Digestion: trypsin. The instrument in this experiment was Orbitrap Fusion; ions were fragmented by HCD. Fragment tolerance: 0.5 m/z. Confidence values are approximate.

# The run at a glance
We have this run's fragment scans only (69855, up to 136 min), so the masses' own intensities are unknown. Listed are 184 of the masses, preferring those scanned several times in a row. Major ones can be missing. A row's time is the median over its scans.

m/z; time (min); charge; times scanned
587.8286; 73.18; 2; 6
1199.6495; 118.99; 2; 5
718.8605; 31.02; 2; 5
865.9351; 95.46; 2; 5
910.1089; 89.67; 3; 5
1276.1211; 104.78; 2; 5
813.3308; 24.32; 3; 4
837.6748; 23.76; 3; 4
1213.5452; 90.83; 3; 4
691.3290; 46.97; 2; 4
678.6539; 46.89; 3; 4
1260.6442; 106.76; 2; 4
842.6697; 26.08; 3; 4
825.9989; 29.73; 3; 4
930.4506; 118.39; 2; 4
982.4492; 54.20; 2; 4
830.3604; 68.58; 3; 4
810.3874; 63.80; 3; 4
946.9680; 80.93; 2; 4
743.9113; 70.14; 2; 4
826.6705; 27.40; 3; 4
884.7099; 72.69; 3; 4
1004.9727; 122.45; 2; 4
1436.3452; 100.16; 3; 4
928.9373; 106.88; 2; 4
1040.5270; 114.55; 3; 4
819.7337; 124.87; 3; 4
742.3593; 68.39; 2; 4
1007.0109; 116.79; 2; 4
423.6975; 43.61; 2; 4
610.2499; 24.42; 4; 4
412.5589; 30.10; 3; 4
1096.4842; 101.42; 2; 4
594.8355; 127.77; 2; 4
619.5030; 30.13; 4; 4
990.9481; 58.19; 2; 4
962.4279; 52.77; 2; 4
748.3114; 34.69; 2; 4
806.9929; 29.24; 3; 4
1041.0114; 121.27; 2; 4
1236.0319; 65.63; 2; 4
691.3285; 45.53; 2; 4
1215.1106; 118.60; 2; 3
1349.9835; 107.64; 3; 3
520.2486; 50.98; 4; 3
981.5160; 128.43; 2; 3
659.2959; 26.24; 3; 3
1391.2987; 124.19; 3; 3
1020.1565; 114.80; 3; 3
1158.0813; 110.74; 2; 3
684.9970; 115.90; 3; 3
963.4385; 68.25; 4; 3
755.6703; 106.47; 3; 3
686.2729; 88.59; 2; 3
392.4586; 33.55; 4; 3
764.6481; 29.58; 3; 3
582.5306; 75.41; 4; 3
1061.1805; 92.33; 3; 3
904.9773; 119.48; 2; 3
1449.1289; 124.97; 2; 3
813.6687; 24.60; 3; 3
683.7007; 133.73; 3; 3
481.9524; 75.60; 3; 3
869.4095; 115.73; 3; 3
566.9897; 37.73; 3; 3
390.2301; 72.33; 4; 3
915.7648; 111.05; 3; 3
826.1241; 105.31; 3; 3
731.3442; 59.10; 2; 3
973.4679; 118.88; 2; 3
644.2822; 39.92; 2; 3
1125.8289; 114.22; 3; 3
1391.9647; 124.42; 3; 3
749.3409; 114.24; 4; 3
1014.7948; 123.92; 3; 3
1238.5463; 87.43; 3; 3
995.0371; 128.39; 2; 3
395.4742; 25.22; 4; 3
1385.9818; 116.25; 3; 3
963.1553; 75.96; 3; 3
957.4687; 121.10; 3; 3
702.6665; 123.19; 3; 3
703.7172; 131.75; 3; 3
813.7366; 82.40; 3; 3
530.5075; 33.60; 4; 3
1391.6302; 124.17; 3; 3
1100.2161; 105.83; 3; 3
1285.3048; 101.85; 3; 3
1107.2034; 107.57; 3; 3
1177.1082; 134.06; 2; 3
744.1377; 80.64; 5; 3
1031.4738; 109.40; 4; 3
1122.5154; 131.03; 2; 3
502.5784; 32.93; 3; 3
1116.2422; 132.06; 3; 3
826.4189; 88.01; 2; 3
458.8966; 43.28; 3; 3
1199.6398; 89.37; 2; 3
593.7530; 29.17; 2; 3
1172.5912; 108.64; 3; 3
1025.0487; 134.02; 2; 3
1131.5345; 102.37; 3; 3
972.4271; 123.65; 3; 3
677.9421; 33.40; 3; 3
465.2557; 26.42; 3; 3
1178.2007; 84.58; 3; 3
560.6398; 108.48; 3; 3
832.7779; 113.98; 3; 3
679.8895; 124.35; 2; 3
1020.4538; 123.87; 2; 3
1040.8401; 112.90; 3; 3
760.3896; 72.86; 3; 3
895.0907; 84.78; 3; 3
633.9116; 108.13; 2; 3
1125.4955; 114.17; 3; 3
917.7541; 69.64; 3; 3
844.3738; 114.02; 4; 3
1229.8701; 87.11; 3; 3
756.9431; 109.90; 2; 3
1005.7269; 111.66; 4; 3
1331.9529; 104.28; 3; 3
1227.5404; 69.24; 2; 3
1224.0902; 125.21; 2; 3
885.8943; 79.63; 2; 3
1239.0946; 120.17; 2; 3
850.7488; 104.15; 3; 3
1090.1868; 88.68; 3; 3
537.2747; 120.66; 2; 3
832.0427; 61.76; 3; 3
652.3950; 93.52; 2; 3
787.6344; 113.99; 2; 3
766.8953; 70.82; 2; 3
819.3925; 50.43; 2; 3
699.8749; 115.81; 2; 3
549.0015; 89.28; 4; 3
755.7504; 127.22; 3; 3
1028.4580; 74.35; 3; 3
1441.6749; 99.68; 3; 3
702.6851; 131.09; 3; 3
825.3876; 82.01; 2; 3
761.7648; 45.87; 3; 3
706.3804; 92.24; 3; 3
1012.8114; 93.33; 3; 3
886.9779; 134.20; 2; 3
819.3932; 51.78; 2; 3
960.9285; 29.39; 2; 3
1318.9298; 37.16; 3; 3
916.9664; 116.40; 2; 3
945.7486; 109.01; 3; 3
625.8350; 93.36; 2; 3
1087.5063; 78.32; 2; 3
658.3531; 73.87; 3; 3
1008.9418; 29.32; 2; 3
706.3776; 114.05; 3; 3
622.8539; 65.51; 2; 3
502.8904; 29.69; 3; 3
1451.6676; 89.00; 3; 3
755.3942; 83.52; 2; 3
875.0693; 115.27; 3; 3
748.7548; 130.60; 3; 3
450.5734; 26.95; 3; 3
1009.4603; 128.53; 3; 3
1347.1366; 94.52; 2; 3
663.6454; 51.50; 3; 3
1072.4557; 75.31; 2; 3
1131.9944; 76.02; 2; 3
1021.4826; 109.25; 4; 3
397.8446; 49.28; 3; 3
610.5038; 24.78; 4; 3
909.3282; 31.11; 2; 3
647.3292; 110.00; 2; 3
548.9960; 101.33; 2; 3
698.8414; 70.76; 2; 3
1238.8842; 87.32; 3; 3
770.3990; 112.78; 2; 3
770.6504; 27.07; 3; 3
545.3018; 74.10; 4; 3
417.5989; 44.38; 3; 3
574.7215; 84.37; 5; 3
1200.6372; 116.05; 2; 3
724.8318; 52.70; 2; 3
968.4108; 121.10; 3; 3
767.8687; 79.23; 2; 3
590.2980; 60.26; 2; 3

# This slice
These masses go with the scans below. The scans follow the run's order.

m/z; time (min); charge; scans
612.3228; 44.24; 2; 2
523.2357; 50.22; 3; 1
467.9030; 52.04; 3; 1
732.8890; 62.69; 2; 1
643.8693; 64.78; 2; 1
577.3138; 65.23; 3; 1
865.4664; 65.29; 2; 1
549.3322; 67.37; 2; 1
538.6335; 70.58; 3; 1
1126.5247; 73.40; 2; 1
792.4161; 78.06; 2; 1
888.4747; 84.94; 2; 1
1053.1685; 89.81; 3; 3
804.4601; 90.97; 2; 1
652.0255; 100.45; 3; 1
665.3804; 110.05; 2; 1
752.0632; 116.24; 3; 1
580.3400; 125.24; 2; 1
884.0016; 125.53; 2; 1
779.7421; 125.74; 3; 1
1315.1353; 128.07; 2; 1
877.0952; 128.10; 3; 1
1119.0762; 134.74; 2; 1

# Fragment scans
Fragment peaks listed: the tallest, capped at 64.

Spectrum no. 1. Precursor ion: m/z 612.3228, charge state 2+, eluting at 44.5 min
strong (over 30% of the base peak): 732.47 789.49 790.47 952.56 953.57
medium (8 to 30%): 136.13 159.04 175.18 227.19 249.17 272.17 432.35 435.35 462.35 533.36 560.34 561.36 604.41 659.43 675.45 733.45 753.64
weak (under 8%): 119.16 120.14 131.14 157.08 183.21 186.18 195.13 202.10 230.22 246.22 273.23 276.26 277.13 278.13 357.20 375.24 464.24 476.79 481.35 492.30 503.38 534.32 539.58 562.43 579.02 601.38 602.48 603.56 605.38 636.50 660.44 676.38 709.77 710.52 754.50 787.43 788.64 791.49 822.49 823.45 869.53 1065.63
Sequence: SALYGGAAASVTR (high, 99%)
Identified fragments: 131.14 = a2, 136.13 = imm(Y), 157.08 = y1-H2O, 159.04 = b2, 175.18 = y1, 272.17 = b3, 276.26 = y2, 357.20 = y3-H2O, 375.24 = y3, 435.35 = b4, 462.35 = y4, 464.24 = a5, 476.79 = y10++, 492.30 = b5, 533.36 = y5, 534.32 = y5 iso1, 604.41 = y6, 605.38 = y6 iso1, 675.45 = y7, 676.38 = y7 iso1, 732.47 = y8, 733.45 = y8 iso1, 789.49 = y9, 790.47 = y9 iso1, 952.56 = y10, 953.57 = y10 iso1, 1065.63 = y11

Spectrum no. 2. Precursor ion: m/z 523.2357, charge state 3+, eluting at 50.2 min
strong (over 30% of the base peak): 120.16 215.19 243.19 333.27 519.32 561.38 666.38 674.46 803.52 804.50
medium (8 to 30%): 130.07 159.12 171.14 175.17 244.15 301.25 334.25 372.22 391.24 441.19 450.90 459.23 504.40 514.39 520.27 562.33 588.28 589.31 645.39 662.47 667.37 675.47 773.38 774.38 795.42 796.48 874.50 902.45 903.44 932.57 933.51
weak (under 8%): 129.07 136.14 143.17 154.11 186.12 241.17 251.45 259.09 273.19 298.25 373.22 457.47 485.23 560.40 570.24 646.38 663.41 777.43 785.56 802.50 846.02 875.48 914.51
Sequence: HYGTEGQEFWSAR (high, 99%)
Identified fragments: 120.16 = imm(F), 136.14 = imm(Y), 159.12 = imm(W), 175.17 = y1, 273.19 = a2, 301.25 = b2, 333.27 = y3, 441.19 = b4-H2O, 459.23 = b4, 519.32 = y4, 520.27 = y4 iso1, 570.24 = b5-H2O, 588.28 = b5, 589.31 = b5 iso1, 645.39 = b6, 646.38 = b6 iso1, 666.38 = y5, 667.37 = y5 iso1, 773.38 = b7, 774.38 = b7 iso1, 777.43 = y6-H2O, 795.42 = y6, 796.48 = y6 iso1, 902.45 = b8, 903.44 = b8 iso1

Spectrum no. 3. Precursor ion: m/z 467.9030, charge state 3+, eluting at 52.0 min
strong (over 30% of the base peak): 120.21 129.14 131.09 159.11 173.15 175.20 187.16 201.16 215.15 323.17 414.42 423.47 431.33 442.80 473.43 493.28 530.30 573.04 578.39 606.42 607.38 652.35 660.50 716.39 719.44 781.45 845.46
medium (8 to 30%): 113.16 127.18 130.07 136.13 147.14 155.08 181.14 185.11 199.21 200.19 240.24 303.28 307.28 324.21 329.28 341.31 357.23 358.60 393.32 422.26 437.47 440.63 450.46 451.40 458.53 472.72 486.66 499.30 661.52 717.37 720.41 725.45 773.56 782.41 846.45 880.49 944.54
Sequence: GTVSLVEWHM(+15.99)AR (high, 99%)
Identified fragments: 131.09 = a2, 175.20 = y1, 240.24 = b3-H2O, 393.32 = y3, 423.47 = y6++, 472.72 = y7++, 530.30 = y4, 573.04 = y9++, 716.39 = y5, 717.37 = y5 iso1, 845.46 = y6, 846.45 = y6 iso1, 944.54 = y7

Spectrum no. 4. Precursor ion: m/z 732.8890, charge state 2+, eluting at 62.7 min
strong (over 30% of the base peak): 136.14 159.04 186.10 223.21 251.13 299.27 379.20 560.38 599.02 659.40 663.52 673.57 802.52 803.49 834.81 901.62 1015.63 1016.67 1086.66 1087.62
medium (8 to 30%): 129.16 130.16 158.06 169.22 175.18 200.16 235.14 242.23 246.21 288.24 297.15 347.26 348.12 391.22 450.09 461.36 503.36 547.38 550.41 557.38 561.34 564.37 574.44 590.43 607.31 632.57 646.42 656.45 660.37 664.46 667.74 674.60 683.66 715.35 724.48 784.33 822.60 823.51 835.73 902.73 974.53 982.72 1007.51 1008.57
Sequence: SYQANVEVLNTVK (high, 99%)
Identified fragments: 129.16 = y1-H2O, 130.16 = y1-NH3, 136.14 = imm(Y), 223.21 = a2, 246.21 = y2, 251.13 = b2, 347.26 = y3, 379.20 = b3, 461.36 = y4, 557.38 = y5-NH3, 564.37 = b5, 574.44 = y5, 646.42 = b6-NH3, 656.45 = y6-NH3, 673.57 = y6, 674.60 = y6 iso1, 802.52 = y7, 803.49 = y7 iso1, 901.62 = y8, 902.73 = y8 iso1, 1015.63 = y9, 1016.67 = y9 iso1, 1086.66 = y10, 1087.62 = y10 iso1

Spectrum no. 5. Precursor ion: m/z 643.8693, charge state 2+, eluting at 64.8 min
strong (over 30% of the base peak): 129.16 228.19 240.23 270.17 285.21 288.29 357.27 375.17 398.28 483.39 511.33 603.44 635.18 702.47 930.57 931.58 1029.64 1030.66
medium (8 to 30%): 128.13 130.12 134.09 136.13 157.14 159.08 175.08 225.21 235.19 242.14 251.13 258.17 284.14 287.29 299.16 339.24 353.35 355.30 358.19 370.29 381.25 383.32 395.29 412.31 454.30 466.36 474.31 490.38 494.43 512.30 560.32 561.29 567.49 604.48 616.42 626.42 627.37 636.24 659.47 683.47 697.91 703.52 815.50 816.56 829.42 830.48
Sequence: EKVDLVISDLR (high, 99%)
Identified fragments: 157.14 = y1-H2O, 175.08 = y1, 240.23 = b2-H2O, 258.17 = b2, 270.17 = y2-H2O, 288.29 = y2, 339.24 = b3-H2O, 357.27 = b3, 454.30 = b4-H2O, 490.38 = y4, 603.44 = y5, 604.48 = y5 iso1, 635.18 = parent-H2O++, 702.47 = y6, 703.52 = y6 iso1, 815.50 = y7, 930.57 = y8, 931.58 = y8 iso1, 1029.64 = y9, 1030.66 = y9 iso1

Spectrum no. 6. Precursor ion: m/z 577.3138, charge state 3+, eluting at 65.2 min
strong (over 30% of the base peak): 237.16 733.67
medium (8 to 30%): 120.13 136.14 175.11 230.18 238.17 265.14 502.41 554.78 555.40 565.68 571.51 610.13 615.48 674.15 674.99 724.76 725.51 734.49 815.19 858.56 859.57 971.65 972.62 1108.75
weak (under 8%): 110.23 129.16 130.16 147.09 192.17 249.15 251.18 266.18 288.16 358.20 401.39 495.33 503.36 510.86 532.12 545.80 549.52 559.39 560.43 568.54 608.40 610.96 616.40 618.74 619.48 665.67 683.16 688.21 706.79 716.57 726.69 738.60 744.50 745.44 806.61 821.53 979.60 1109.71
Sequence: TYTQQHLNELTLLR (high, 99%)
Identified fragments: 110.23 = imm(H), 136.14 = imm(Y), 175.11 = y1, 237.16 = a2, 265.14 = b2, 288.16 = y2, 401.39 = y3, 502.41 = y4, 503.36 = y4 iso1, 554.78 = y9++, 571.51 = parent-H2O+++, 610.13 = y10-H2O++, 615.48 = y5, 616.40 = y5 iso1, 674.15 = y11-H2O++, 683.16 = y11++, 733.67 = y12++, 744.50 = y6, 745.44 = y6 iso1, 815.19 = y13++, 858.56 = y7, 859.57 = y7 iso1, 971.65 = y8, 972.62 = y8 iso1, 1108.75 = y9, 1109.71 = y9 iso1

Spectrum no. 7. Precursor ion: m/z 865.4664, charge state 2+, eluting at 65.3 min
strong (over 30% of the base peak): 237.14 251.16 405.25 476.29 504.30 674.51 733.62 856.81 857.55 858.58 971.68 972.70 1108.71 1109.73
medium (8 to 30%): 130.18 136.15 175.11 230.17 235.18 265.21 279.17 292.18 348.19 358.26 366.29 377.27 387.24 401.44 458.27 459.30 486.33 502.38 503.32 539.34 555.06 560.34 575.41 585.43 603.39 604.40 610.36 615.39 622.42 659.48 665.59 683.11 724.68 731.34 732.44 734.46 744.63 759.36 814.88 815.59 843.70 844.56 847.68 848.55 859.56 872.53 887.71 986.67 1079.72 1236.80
Same neutral mass as scan 6, in a different charge state and at about the same time. Shared peaks include that scan's y5, y6, y7, y8, y9, y9++, y11++ and y12++.
Sequence: TYTQQHLNELTLLR (high, 99%)
Identified fragments: 136.15 = imm(Y), 175.11 = y1, 237.14 = a2, 265.21 = b2, 348.19 = b3-H2O, 366.29 = b3, 401.44 = y3, 476.29 = b4-H2O, 486.33 = y8++, 502.38 = y4, 555.06 = y9++, 615.39 = y5, 622.42 = b5, 683.11 = y11++, 731.34 = a6, 733.62 = y12++, 744.63 = y6, 759.36 = b6, 856.81 = parent-H2O++, 858.58 = y7, 859.56 = y7 iso1, 872.53 = b7, 971.68 = y8, 972.70 = y8 iso1, 986.67 = b8, 1108.71 = y9, 1109.73 = y9 iso1, 1236.80 = y10

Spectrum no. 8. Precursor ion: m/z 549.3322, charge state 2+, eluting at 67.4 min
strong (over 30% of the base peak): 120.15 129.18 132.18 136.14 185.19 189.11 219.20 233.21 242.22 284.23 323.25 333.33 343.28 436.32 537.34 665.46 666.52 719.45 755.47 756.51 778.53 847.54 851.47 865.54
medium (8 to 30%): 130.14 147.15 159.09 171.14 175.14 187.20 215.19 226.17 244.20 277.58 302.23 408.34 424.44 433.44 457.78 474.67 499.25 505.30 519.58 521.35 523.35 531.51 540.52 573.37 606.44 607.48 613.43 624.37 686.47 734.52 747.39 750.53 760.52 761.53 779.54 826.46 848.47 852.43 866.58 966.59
Sequence: KLTPPQISTL (high, 99%)
Identified fragments: 132.18 = y1, 215.19 = y2-H2O, 233.21 = y2, 242.22 = b2, 302.23 = y3-H2O, 333.33 = b6++, 343.28 = b3, 433.44 = y4 or b8++, 537.34 = b5, 540.52 = parent-H2O++, 665.46 = b6, 666.52 = b6 iso1, 750.53 = a7, 755.47 = y7, 756.51 = y7 iso1, 760.52 = b7-H2O, 778.53 = b7, 779.54 = b7 iso1, 847.54 = b8-H2O, 848.47 = b8-H2O iso1, 865.54 = b8, 866.58 = b8 iso1, 966.59 = b9

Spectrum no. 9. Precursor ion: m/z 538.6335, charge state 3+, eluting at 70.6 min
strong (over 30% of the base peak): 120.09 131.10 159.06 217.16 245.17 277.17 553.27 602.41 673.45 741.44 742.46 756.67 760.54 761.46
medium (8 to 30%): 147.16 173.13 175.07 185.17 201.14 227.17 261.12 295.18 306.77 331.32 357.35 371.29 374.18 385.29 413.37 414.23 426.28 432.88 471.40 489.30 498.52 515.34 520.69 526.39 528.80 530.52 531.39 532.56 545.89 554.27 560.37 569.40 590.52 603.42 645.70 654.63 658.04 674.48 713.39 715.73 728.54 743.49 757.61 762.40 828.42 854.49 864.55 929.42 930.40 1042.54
Sequence: GDSRVPEISAASILAK (high, 99%)
Identified fragments: 147.16 = y1, 173.13 = b2, 201.14 = y2-NH3, 306.77 = b6++, 331.32 = y3, 371.29 = b7++, 471.40 = b9++, 515.34 = b5, 531.39 = y5, 602.41 = y6, 673.45 = y7, 713.39 = a7, 741.44 = b7, 742.46 = b7 iso1, 760.54 = y8, 761.46 = y8 iso1, 854.49 = b8

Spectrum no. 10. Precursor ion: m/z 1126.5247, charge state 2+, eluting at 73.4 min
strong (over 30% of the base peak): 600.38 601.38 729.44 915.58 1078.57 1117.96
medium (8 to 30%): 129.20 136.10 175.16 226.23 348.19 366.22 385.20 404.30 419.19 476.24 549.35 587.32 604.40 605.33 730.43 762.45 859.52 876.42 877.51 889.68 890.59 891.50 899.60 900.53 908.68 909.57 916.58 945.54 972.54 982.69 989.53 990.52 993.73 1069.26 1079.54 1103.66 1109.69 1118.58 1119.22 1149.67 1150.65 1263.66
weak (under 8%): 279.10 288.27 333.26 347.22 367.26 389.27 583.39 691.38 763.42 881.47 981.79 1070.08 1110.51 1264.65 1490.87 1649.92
Sequence: DKCEQSANINAYWEPNTLR (low, 45%); DKCEQSANLNAYWEPNTLR (low, 45%)
Identified fragments, taking the likeliest candidate: 136.10 = imm(Y), 175.16 = y1, 226.23 = b2-H2O, 288.27 = y2, 347.22 = b3, 389.27 = y3, 476.24 = b4, 583.39 = y5-NH3, 587.32 = b5-NH3, 600.38 = y5, 601.38 = y5 iso1, 604.40 = b5, 691.38 = b6, 729.44 = y6, 730.43 = y6 iso1, 762.45 = b7, 763.42 = b7 iso1, 859.52 = b8-NH3, 876.42 = b8, 915.58 = y7, 916.58 = y7 iso1, 972.54 = b9-NH3, 989.53 = b9, 990.52 = b9 iso1, 1069.26 = y18++, 1078.57 = y8, 1079.54 = y8 iso1, 1103.66 = b10, 1117.96 = parent-H2O++, 1149.67 = y9, 1150.65 = y9 iso1, 1263.66 = y10, 1264.65 = y10 iso1, 1490.87 = y12

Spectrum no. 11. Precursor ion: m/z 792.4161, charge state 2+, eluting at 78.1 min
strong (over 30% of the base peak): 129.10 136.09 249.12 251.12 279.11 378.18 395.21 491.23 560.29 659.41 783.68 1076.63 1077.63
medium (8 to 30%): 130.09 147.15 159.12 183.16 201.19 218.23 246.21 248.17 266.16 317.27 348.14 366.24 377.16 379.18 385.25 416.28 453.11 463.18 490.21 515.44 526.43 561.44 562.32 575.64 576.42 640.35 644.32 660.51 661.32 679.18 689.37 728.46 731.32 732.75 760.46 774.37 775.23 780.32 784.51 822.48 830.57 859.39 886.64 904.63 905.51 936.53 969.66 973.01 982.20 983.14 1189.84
Sequence: QHELPAMDFVVVAK (high, 99%)
Identified fragments: 129.10 = y1-H2O, 147.15 = y1, 201.19 = y2-NH3, 218.23 = y2, 248.17 = b2-H2O, 249.12 = b2-NH3, 266.16 = b2, 317.27 = y3, 377.16 = b3-H2O, 378.18 = b3-NH3, 379.18 = b3-NH3 iso1, 395.21 = b3, 416.28 = y4, 490.21 = b4-H2O or y9++, 491.23 = b4-NH3, 515.44 = y5, 659.41 = b6-NH3, 660.51 = b6-NH3 iso1, 728.46 = y13++, 760.46 = y7-NH3, 783.68 = parent-H2O++, 1076.63 = y10, 1077.63 = y10 iso1, 1189.84 = y11

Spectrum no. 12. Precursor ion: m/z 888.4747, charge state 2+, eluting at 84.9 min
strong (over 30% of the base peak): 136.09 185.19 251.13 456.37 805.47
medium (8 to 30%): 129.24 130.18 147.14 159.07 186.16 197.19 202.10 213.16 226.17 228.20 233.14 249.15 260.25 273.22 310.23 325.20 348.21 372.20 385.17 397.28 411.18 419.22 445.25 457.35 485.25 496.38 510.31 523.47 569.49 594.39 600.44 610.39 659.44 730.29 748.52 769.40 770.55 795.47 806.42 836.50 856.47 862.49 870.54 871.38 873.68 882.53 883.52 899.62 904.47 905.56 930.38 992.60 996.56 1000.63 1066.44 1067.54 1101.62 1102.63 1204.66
Sequence: IVSNASCTTNCIIPVIK (fairly high, 90%)
Identified fragments: 147.14 = y1, 185.19 = a2, 213.16 = b2, 260.25 = y2, 397.28 = b4-NH3, 456.37 = y4, 485.25 = b5, 569.49 = y5, 882.53 = y8-NH3, 899.62 = y8, 1000.63 = y9, 1101.62 = y10, 1102.63 = y10 iso1, 1204.66 = y11

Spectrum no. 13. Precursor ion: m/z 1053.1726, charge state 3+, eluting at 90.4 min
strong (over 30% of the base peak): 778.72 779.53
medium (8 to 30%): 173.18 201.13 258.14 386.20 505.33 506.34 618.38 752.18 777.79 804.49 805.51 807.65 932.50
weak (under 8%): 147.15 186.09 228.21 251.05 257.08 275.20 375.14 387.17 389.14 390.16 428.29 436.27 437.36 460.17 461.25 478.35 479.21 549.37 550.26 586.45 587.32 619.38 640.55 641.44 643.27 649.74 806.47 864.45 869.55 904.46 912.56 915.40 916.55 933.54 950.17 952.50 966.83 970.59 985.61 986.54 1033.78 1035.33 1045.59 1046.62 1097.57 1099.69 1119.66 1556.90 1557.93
Sequence: TVMDQEQQHLSMGQINGSQLQWITEQK (high, 99%)
Identified fragments: 147.15 = y1, 173.18 = a2, 201.13 = b2, 258.14 = y2-NH3, 275.20 = y2, 386.20 = y3-H2O, 505.33 = y4, 506.34 = y4 iso1, 549.37 = b9++, 587.32 = y9++, 618.38 = y5, 619.38 = y5 iso1, 804.49 = y6, 807.65 = b14++, 932.50 = y7, 1045.59 = y8, 1046.62 = y8 iso1, 1097.57 = b9, 1099.69 = y19++

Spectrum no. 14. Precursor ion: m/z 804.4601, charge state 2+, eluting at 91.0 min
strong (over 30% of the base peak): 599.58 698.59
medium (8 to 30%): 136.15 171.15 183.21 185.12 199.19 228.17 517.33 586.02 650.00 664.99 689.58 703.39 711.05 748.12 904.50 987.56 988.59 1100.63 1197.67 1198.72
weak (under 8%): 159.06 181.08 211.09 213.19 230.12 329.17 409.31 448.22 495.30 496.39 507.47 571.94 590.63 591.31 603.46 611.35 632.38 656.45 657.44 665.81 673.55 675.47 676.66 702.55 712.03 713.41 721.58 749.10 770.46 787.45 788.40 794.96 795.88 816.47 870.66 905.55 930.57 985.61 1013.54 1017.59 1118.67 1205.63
Sequence: IVPTPIGNLADITQR (high, 99%)
Identified fragments: 185.12 = a2, 213.19 = b2, 517.33 = y4, 599.58 = y11++, 603.46 = b6-H2O, 632.38 = y5, 650.00 = y12++, 689.58 = y13-H2O++, 698.59 = y13++, 703.39 = y6, 748.12 = y14++, 816.47 = y7, 905.55 = b9, 930.57 = y8, 987.56 = y9, 988.59 = y9 iso1, 1100.63 = y10, 1197.67 = y11, 1198.72 = y11 iso1

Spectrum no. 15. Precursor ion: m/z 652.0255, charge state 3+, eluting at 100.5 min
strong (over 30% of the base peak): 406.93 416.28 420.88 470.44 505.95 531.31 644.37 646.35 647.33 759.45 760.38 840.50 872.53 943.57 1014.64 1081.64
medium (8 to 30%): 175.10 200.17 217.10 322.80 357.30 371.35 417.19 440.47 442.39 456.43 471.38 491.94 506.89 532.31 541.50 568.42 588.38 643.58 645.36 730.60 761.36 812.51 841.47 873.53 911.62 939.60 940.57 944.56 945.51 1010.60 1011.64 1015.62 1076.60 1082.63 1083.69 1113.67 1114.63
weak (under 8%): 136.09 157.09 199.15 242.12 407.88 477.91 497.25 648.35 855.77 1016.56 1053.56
Sequence: MLERNPVVAALLDDGLAR at M+1 (high, 99%)
Identified fragments: 157.09 = y1-H2O, 175.10 = y1, 217.10 = a2, 322.80 = b5++, 371.35 = b6++, 416.28 = y4, 417.19 = y4 iso1, 420.88 = b7++, 470.44 = b8++, 505.95 = b9++, 531.31 = y5, 532.31 = y5 iso1, 541.50 = b10++, 644.37 = b5, 645.36 = b5 iso1, 646.35 = y6, 647.33 = y6 iso1, 759.45 = y7, 760.38 = y7 iso1, 812.51 = a7, 840.50 = b7, 841.47 = b7 iso1, 872.53 = y8, 873.53 = y8 iso1, 911.62 = y17++, 939.60 = b8, 940.57 = b8 iso1, 943.57 = y9, 944.56 = y9 iso1, 1010.60 = b9, 1011.64 = b9 iso1, 1014.64 = y10, 1015.62 = y10 iso1, 1081.64 = b10, 1082.63 = b10 iso1, 1113.67 = y11, 1114.63 = y11 iso1

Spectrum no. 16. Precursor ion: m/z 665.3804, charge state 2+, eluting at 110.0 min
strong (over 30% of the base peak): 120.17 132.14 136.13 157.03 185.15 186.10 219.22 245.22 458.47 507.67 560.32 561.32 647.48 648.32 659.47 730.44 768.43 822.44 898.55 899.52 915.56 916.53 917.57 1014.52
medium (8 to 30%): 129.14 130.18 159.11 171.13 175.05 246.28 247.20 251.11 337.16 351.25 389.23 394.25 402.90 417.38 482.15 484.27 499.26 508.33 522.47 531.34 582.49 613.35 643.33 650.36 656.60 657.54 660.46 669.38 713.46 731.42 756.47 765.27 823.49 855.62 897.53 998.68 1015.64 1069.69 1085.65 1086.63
Sequence: FVGINQAGQVALL (high, 99%)
Identified fragments: 132.14 = y1, 219.22 = a2, 245.22 = y2, 247.20 = b2, 389.23 = a4, 417.38 = b4, 531.34 = b5, 656.60 = parent-H2O++, 659.47 = b6, 660.46 = b6 iso1, 713.46 = b7-NH3, 730.44 = b7, 731.42 = b7 iso1, 897.53 = b9-H2O, 915.56 = b9, 1014.52 = b10, 1015.64 = b10 iso1, 1085.65 = b11

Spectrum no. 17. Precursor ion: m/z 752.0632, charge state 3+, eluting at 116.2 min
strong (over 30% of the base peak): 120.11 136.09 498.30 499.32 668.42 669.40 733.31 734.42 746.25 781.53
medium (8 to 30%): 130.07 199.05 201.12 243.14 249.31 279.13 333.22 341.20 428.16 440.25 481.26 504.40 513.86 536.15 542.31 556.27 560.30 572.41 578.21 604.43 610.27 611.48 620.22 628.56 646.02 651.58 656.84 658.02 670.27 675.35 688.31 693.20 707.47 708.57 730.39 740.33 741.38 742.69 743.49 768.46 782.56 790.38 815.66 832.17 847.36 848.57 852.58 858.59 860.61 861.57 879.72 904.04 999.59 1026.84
Sequence: QNDVVLVEEGATFAIGLPPER (high, 99%)
Identified fragments: 120.11 = imm(F), 201.12 = y3++, 243.14 = b2, 341.20 = b3-NH3, 440.25 = b4-NH3, 481.26 = y4-NH3, 498.30 = y4, 499.32 = y4 iso1, 556.27 = b5, 611.48 = y5, 628.56 = b12++, 668.42 = y6, 746.25 = parent-H2O+++, 768.46 = b7, 781.53 = y7, 782.56 = y7 iso1, 852.58 = y8, 999.59 = y9

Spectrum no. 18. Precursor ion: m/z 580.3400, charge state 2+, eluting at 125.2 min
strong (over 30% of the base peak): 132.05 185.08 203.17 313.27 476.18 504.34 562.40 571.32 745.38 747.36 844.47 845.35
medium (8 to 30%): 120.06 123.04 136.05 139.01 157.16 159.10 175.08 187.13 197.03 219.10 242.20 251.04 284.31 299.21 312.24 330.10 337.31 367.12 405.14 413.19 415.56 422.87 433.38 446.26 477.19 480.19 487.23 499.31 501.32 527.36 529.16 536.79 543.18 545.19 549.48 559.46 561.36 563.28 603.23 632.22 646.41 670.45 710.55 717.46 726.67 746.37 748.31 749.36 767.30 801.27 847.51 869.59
Sequence: LQAFEGVVIAI (high, 99%)
Identified fragments: 120.06 = imm(F), 132.05 = y1, 185.08 = y2-H2O, 203.17 = y2, 242.20 = b2, 313.27 = b3, 646.41 = b6, 745.38 = b7, 746.37 = b7 iso1, 844.47 = b8, 845.35 = b8 iso1, 847.51 = y8

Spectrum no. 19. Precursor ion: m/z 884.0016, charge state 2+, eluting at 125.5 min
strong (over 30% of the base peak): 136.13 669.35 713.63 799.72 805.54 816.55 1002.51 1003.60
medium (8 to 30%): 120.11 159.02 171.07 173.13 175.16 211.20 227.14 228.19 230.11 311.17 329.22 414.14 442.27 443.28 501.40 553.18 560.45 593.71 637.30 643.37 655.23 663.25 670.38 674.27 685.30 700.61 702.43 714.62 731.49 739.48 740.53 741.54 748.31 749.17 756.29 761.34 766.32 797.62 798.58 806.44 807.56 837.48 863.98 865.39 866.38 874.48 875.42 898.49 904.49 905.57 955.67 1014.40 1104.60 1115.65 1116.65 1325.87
Sequence: SLLGAPLIWFPAPAASR (fairly high, 90%)
Identified fragments: 120.11 = imm(F), 159.02 = imm(W), 173.13 = a2, 175.16 = y1, 442.27 = b5, 501.40 = y5, 669.35 = y7, 670.38 = y7 iso1, 816.55 = y8, 1002.51 = y9, 1003.60 = y9 iso1, 1115.65 = y10, 1116.65 = y10 iso1, 1325.87 = y12

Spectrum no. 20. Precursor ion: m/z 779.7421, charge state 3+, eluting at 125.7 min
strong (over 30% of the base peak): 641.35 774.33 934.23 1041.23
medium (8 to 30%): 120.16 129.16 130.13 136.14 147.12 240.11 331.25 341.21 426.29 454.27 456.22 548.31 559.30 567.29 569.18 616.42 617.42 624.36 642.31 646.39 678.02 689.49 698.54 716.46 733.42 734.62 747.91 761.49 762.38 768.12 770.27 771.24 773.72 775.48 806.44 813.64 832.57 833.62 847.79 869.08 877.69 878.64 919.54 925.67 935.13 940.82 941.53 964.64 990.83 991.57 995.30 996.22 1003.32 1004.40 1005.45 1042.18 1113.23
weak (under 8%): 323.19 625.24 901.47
Sequence: QQTILQMVIDQGQVSVTDLAK with a sodium ion in place of a proton (+21.982 Da); the site is not settled (fairly high, 90%)
Identified fragments: 129.16 = y1-H2O or b2++, 147.12 = y1, 240.11 = b2-NH3, 331.25 = y3, 341.21 = b3-NH3, 454.27 = b4-NH3, 567.29 = b5-NH3, 641.35 = y12++, 646.39 = y6, 689.49 = b12++ or y13-H2O++, 698.54 = y13++, 733.42 = y7, 747.91 = y14++, 813.64 = y15++, 832.57 = y8, 877.69 = y16++, 934.23 = y17++, 990.83 = y18++, 1041.23 = y19++

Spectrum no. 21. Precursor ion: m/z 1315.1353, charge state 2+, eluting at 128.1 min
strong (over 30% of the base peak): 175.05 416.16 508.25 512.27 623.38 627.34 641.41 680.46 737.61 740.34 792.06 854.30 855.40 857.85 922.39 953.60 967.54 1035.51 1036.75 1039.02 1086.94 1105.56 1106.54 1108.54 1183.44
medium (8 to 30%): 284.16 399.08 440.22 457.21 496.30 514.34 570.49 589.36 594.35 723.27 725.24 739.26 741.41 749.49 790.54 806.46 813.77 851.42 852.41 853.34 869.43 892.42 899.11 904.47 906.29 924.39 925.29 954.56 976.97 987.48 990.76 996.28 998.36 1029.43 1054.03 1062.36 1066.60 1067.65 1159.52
Sequence: VNPADDIEVINTELALADLDTCER (fairly high, 90%)
Identified fragments: 175.05 = y1, 508.25 = y4, 594.35 = b6-H2O, 623.38 = y5, 725.24 = b7, 851.42 = y7, 854.30 = b8, 855.40 = b8 iso1, 904.47 = y8-H2O, 922.39 = y8, 953.60 = b9, 954.56 = b9 iso1, 1035.51 = y9, 1066.60 = b10, 1067.65 = b10 iso1, 1106.54 = y10

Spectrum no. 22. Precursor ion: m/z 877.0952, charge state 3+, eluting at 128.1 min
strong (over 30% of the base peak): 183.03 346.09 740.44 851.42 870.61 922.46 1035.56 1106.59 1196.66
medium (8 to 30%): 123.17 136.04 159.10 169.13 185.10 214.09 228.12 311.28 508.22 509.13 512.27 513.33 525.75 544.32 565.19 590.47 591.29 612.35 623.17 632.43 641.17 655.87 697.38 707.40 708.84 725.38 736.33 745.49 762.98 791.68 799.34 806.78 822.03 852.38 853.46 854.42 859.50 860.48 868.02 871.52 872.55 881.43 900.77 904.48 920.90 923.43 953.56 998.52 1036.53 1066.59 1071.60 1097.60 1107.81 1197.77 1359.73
Same neutral mass as scan 21, in a different charge state and at about the same time. Shared peaks include scan 21's b9, b10, y4, y5, y7, y8, y9 and y10.
Sequence: VNPADDIEVINTELALADLDTCER (fairly high, 90%)
Identified fragments: 214.09 = b2, 311.28 = b3, 508.22 = y4, 612.35 = b6, 623.17 = y5, 632.43 = b12-H2O++, 707.40 = b7-H2O, 725.38 = b7 or y13++, 736.33 = y6, 851.42 = y7, 852.38 = y7 iso1, 904.48 = y8-H2O, 922.46 = y8, 923.43 = y8 iso1, 953.56 = b9, 1035.56 = y9, 1036.53 = y9 iso1, 1066.59 = b10, 1106.59 = y10

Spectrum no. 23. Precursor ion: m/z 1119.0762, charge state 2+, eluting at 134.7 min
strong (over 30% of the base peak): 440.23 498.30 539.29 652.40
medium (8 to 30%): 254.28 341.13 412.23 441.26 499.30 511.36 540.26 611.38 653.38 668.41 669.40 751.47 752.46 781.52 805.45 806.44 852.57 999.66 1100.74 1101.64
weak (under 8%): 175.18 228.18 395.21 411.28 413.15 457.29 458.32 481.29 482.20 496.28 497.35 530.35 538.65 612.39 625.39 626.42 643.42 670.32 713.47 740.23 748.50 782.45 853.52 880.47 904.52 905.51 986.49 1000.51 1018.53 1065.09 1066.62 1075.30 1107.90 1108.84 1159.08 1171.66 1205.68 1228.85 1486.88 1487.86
Against scan 17, the neutral mass is about 17.03 Da lighter. Shared peaks include scan 17's y4, y5, y6, y7, y8 and y9. Moved by the same mass: scan 17's b5 to 539.29, b7 to 751.47.
Sequence: (-17.03)-QNDVVLVEEGATFAIGLPPER (high, 99%)
Identified fragments: 175.18 = y1, 341.13 = b3, 412.23 = a4, 440.23 = b4, 441.26 = b4 iso1, 481.29 = y4-NH3, 498.30 = y4, 499.30 = y4 iso1, 511.36 = a5, 539.29 = b5, 540.26 = b5 iso1, 611.38 = y5, 612.39 = y5 iso1, 652.40 = b6, 653.38 = b6 iso1, 668.41 = y6, 669.40 = y6 iso1, 751.47 = b7, 752.46 = b7 iso1, 781.52 = y7, 782.45 = y7 iso1, 852.57 = y8, 853.52 = y8 iso1, 880.47 = b8, 999.66 = y9, 1000.51 = y9 iso1, 1066.62 = b10, 1100.74 = y10, 1171.66 = y11, 1228.85 = y12, 1486.88 = y14, 1487.86 = y14 iso1

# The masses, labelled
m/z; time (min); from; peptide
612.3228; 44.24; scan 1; SALYGGAAASVTR
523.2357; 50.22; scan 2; HYGTEGQEFWSAR
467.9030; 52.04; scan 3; GTVSLVEWHM(+15.99)AR
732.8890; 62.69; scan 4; SYQANVEVLNTVK
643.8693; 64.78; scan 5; EKVDLVISDLR
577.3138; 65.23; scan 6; TYTQQHLNELTLLR
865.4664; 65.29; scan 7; TYTQQHLNELTLLR
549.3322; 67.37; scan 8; KLTPPQISTL
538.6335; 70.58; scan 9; GDSRVPEISAASILAK
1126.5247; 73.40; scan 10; DKCEQSANINAYWEPNTLR (I or L uncertain)
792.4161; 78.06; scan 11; QHELPAMDFVVVAK
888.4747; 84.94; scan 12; IVSNASCTTNCIIPVIK
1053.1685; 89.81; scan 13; TVMDQEQQHLSMGQINGSQLQWITEQK
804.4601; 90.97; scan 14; IVPTPIGNLADITQR
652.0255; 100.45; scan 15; MLERNPVVAALLDDGLAR at M+1
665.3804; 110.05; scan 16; FVGINQAGQVALL
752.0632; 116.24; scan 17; QNDVVLVEEGATFAIGLPPER
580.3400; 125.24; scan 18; LQAFEGVVIAI
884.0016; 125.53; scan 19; SLLGAPLIWFPAPAASR
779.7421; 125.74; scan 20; QQTILQMVIDQGQVSVTDLAK with a sodium ion in place of a proton (+21.982 Da) (unlocalised)
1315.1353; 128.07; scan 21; VNPADDIEVINTELALADLDTCER
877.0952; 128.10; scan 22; VNPADDIEVINTELALADLDTCER
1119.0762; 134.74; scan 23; (-17.03)-QNDVVLVEEGATFAIGLPPER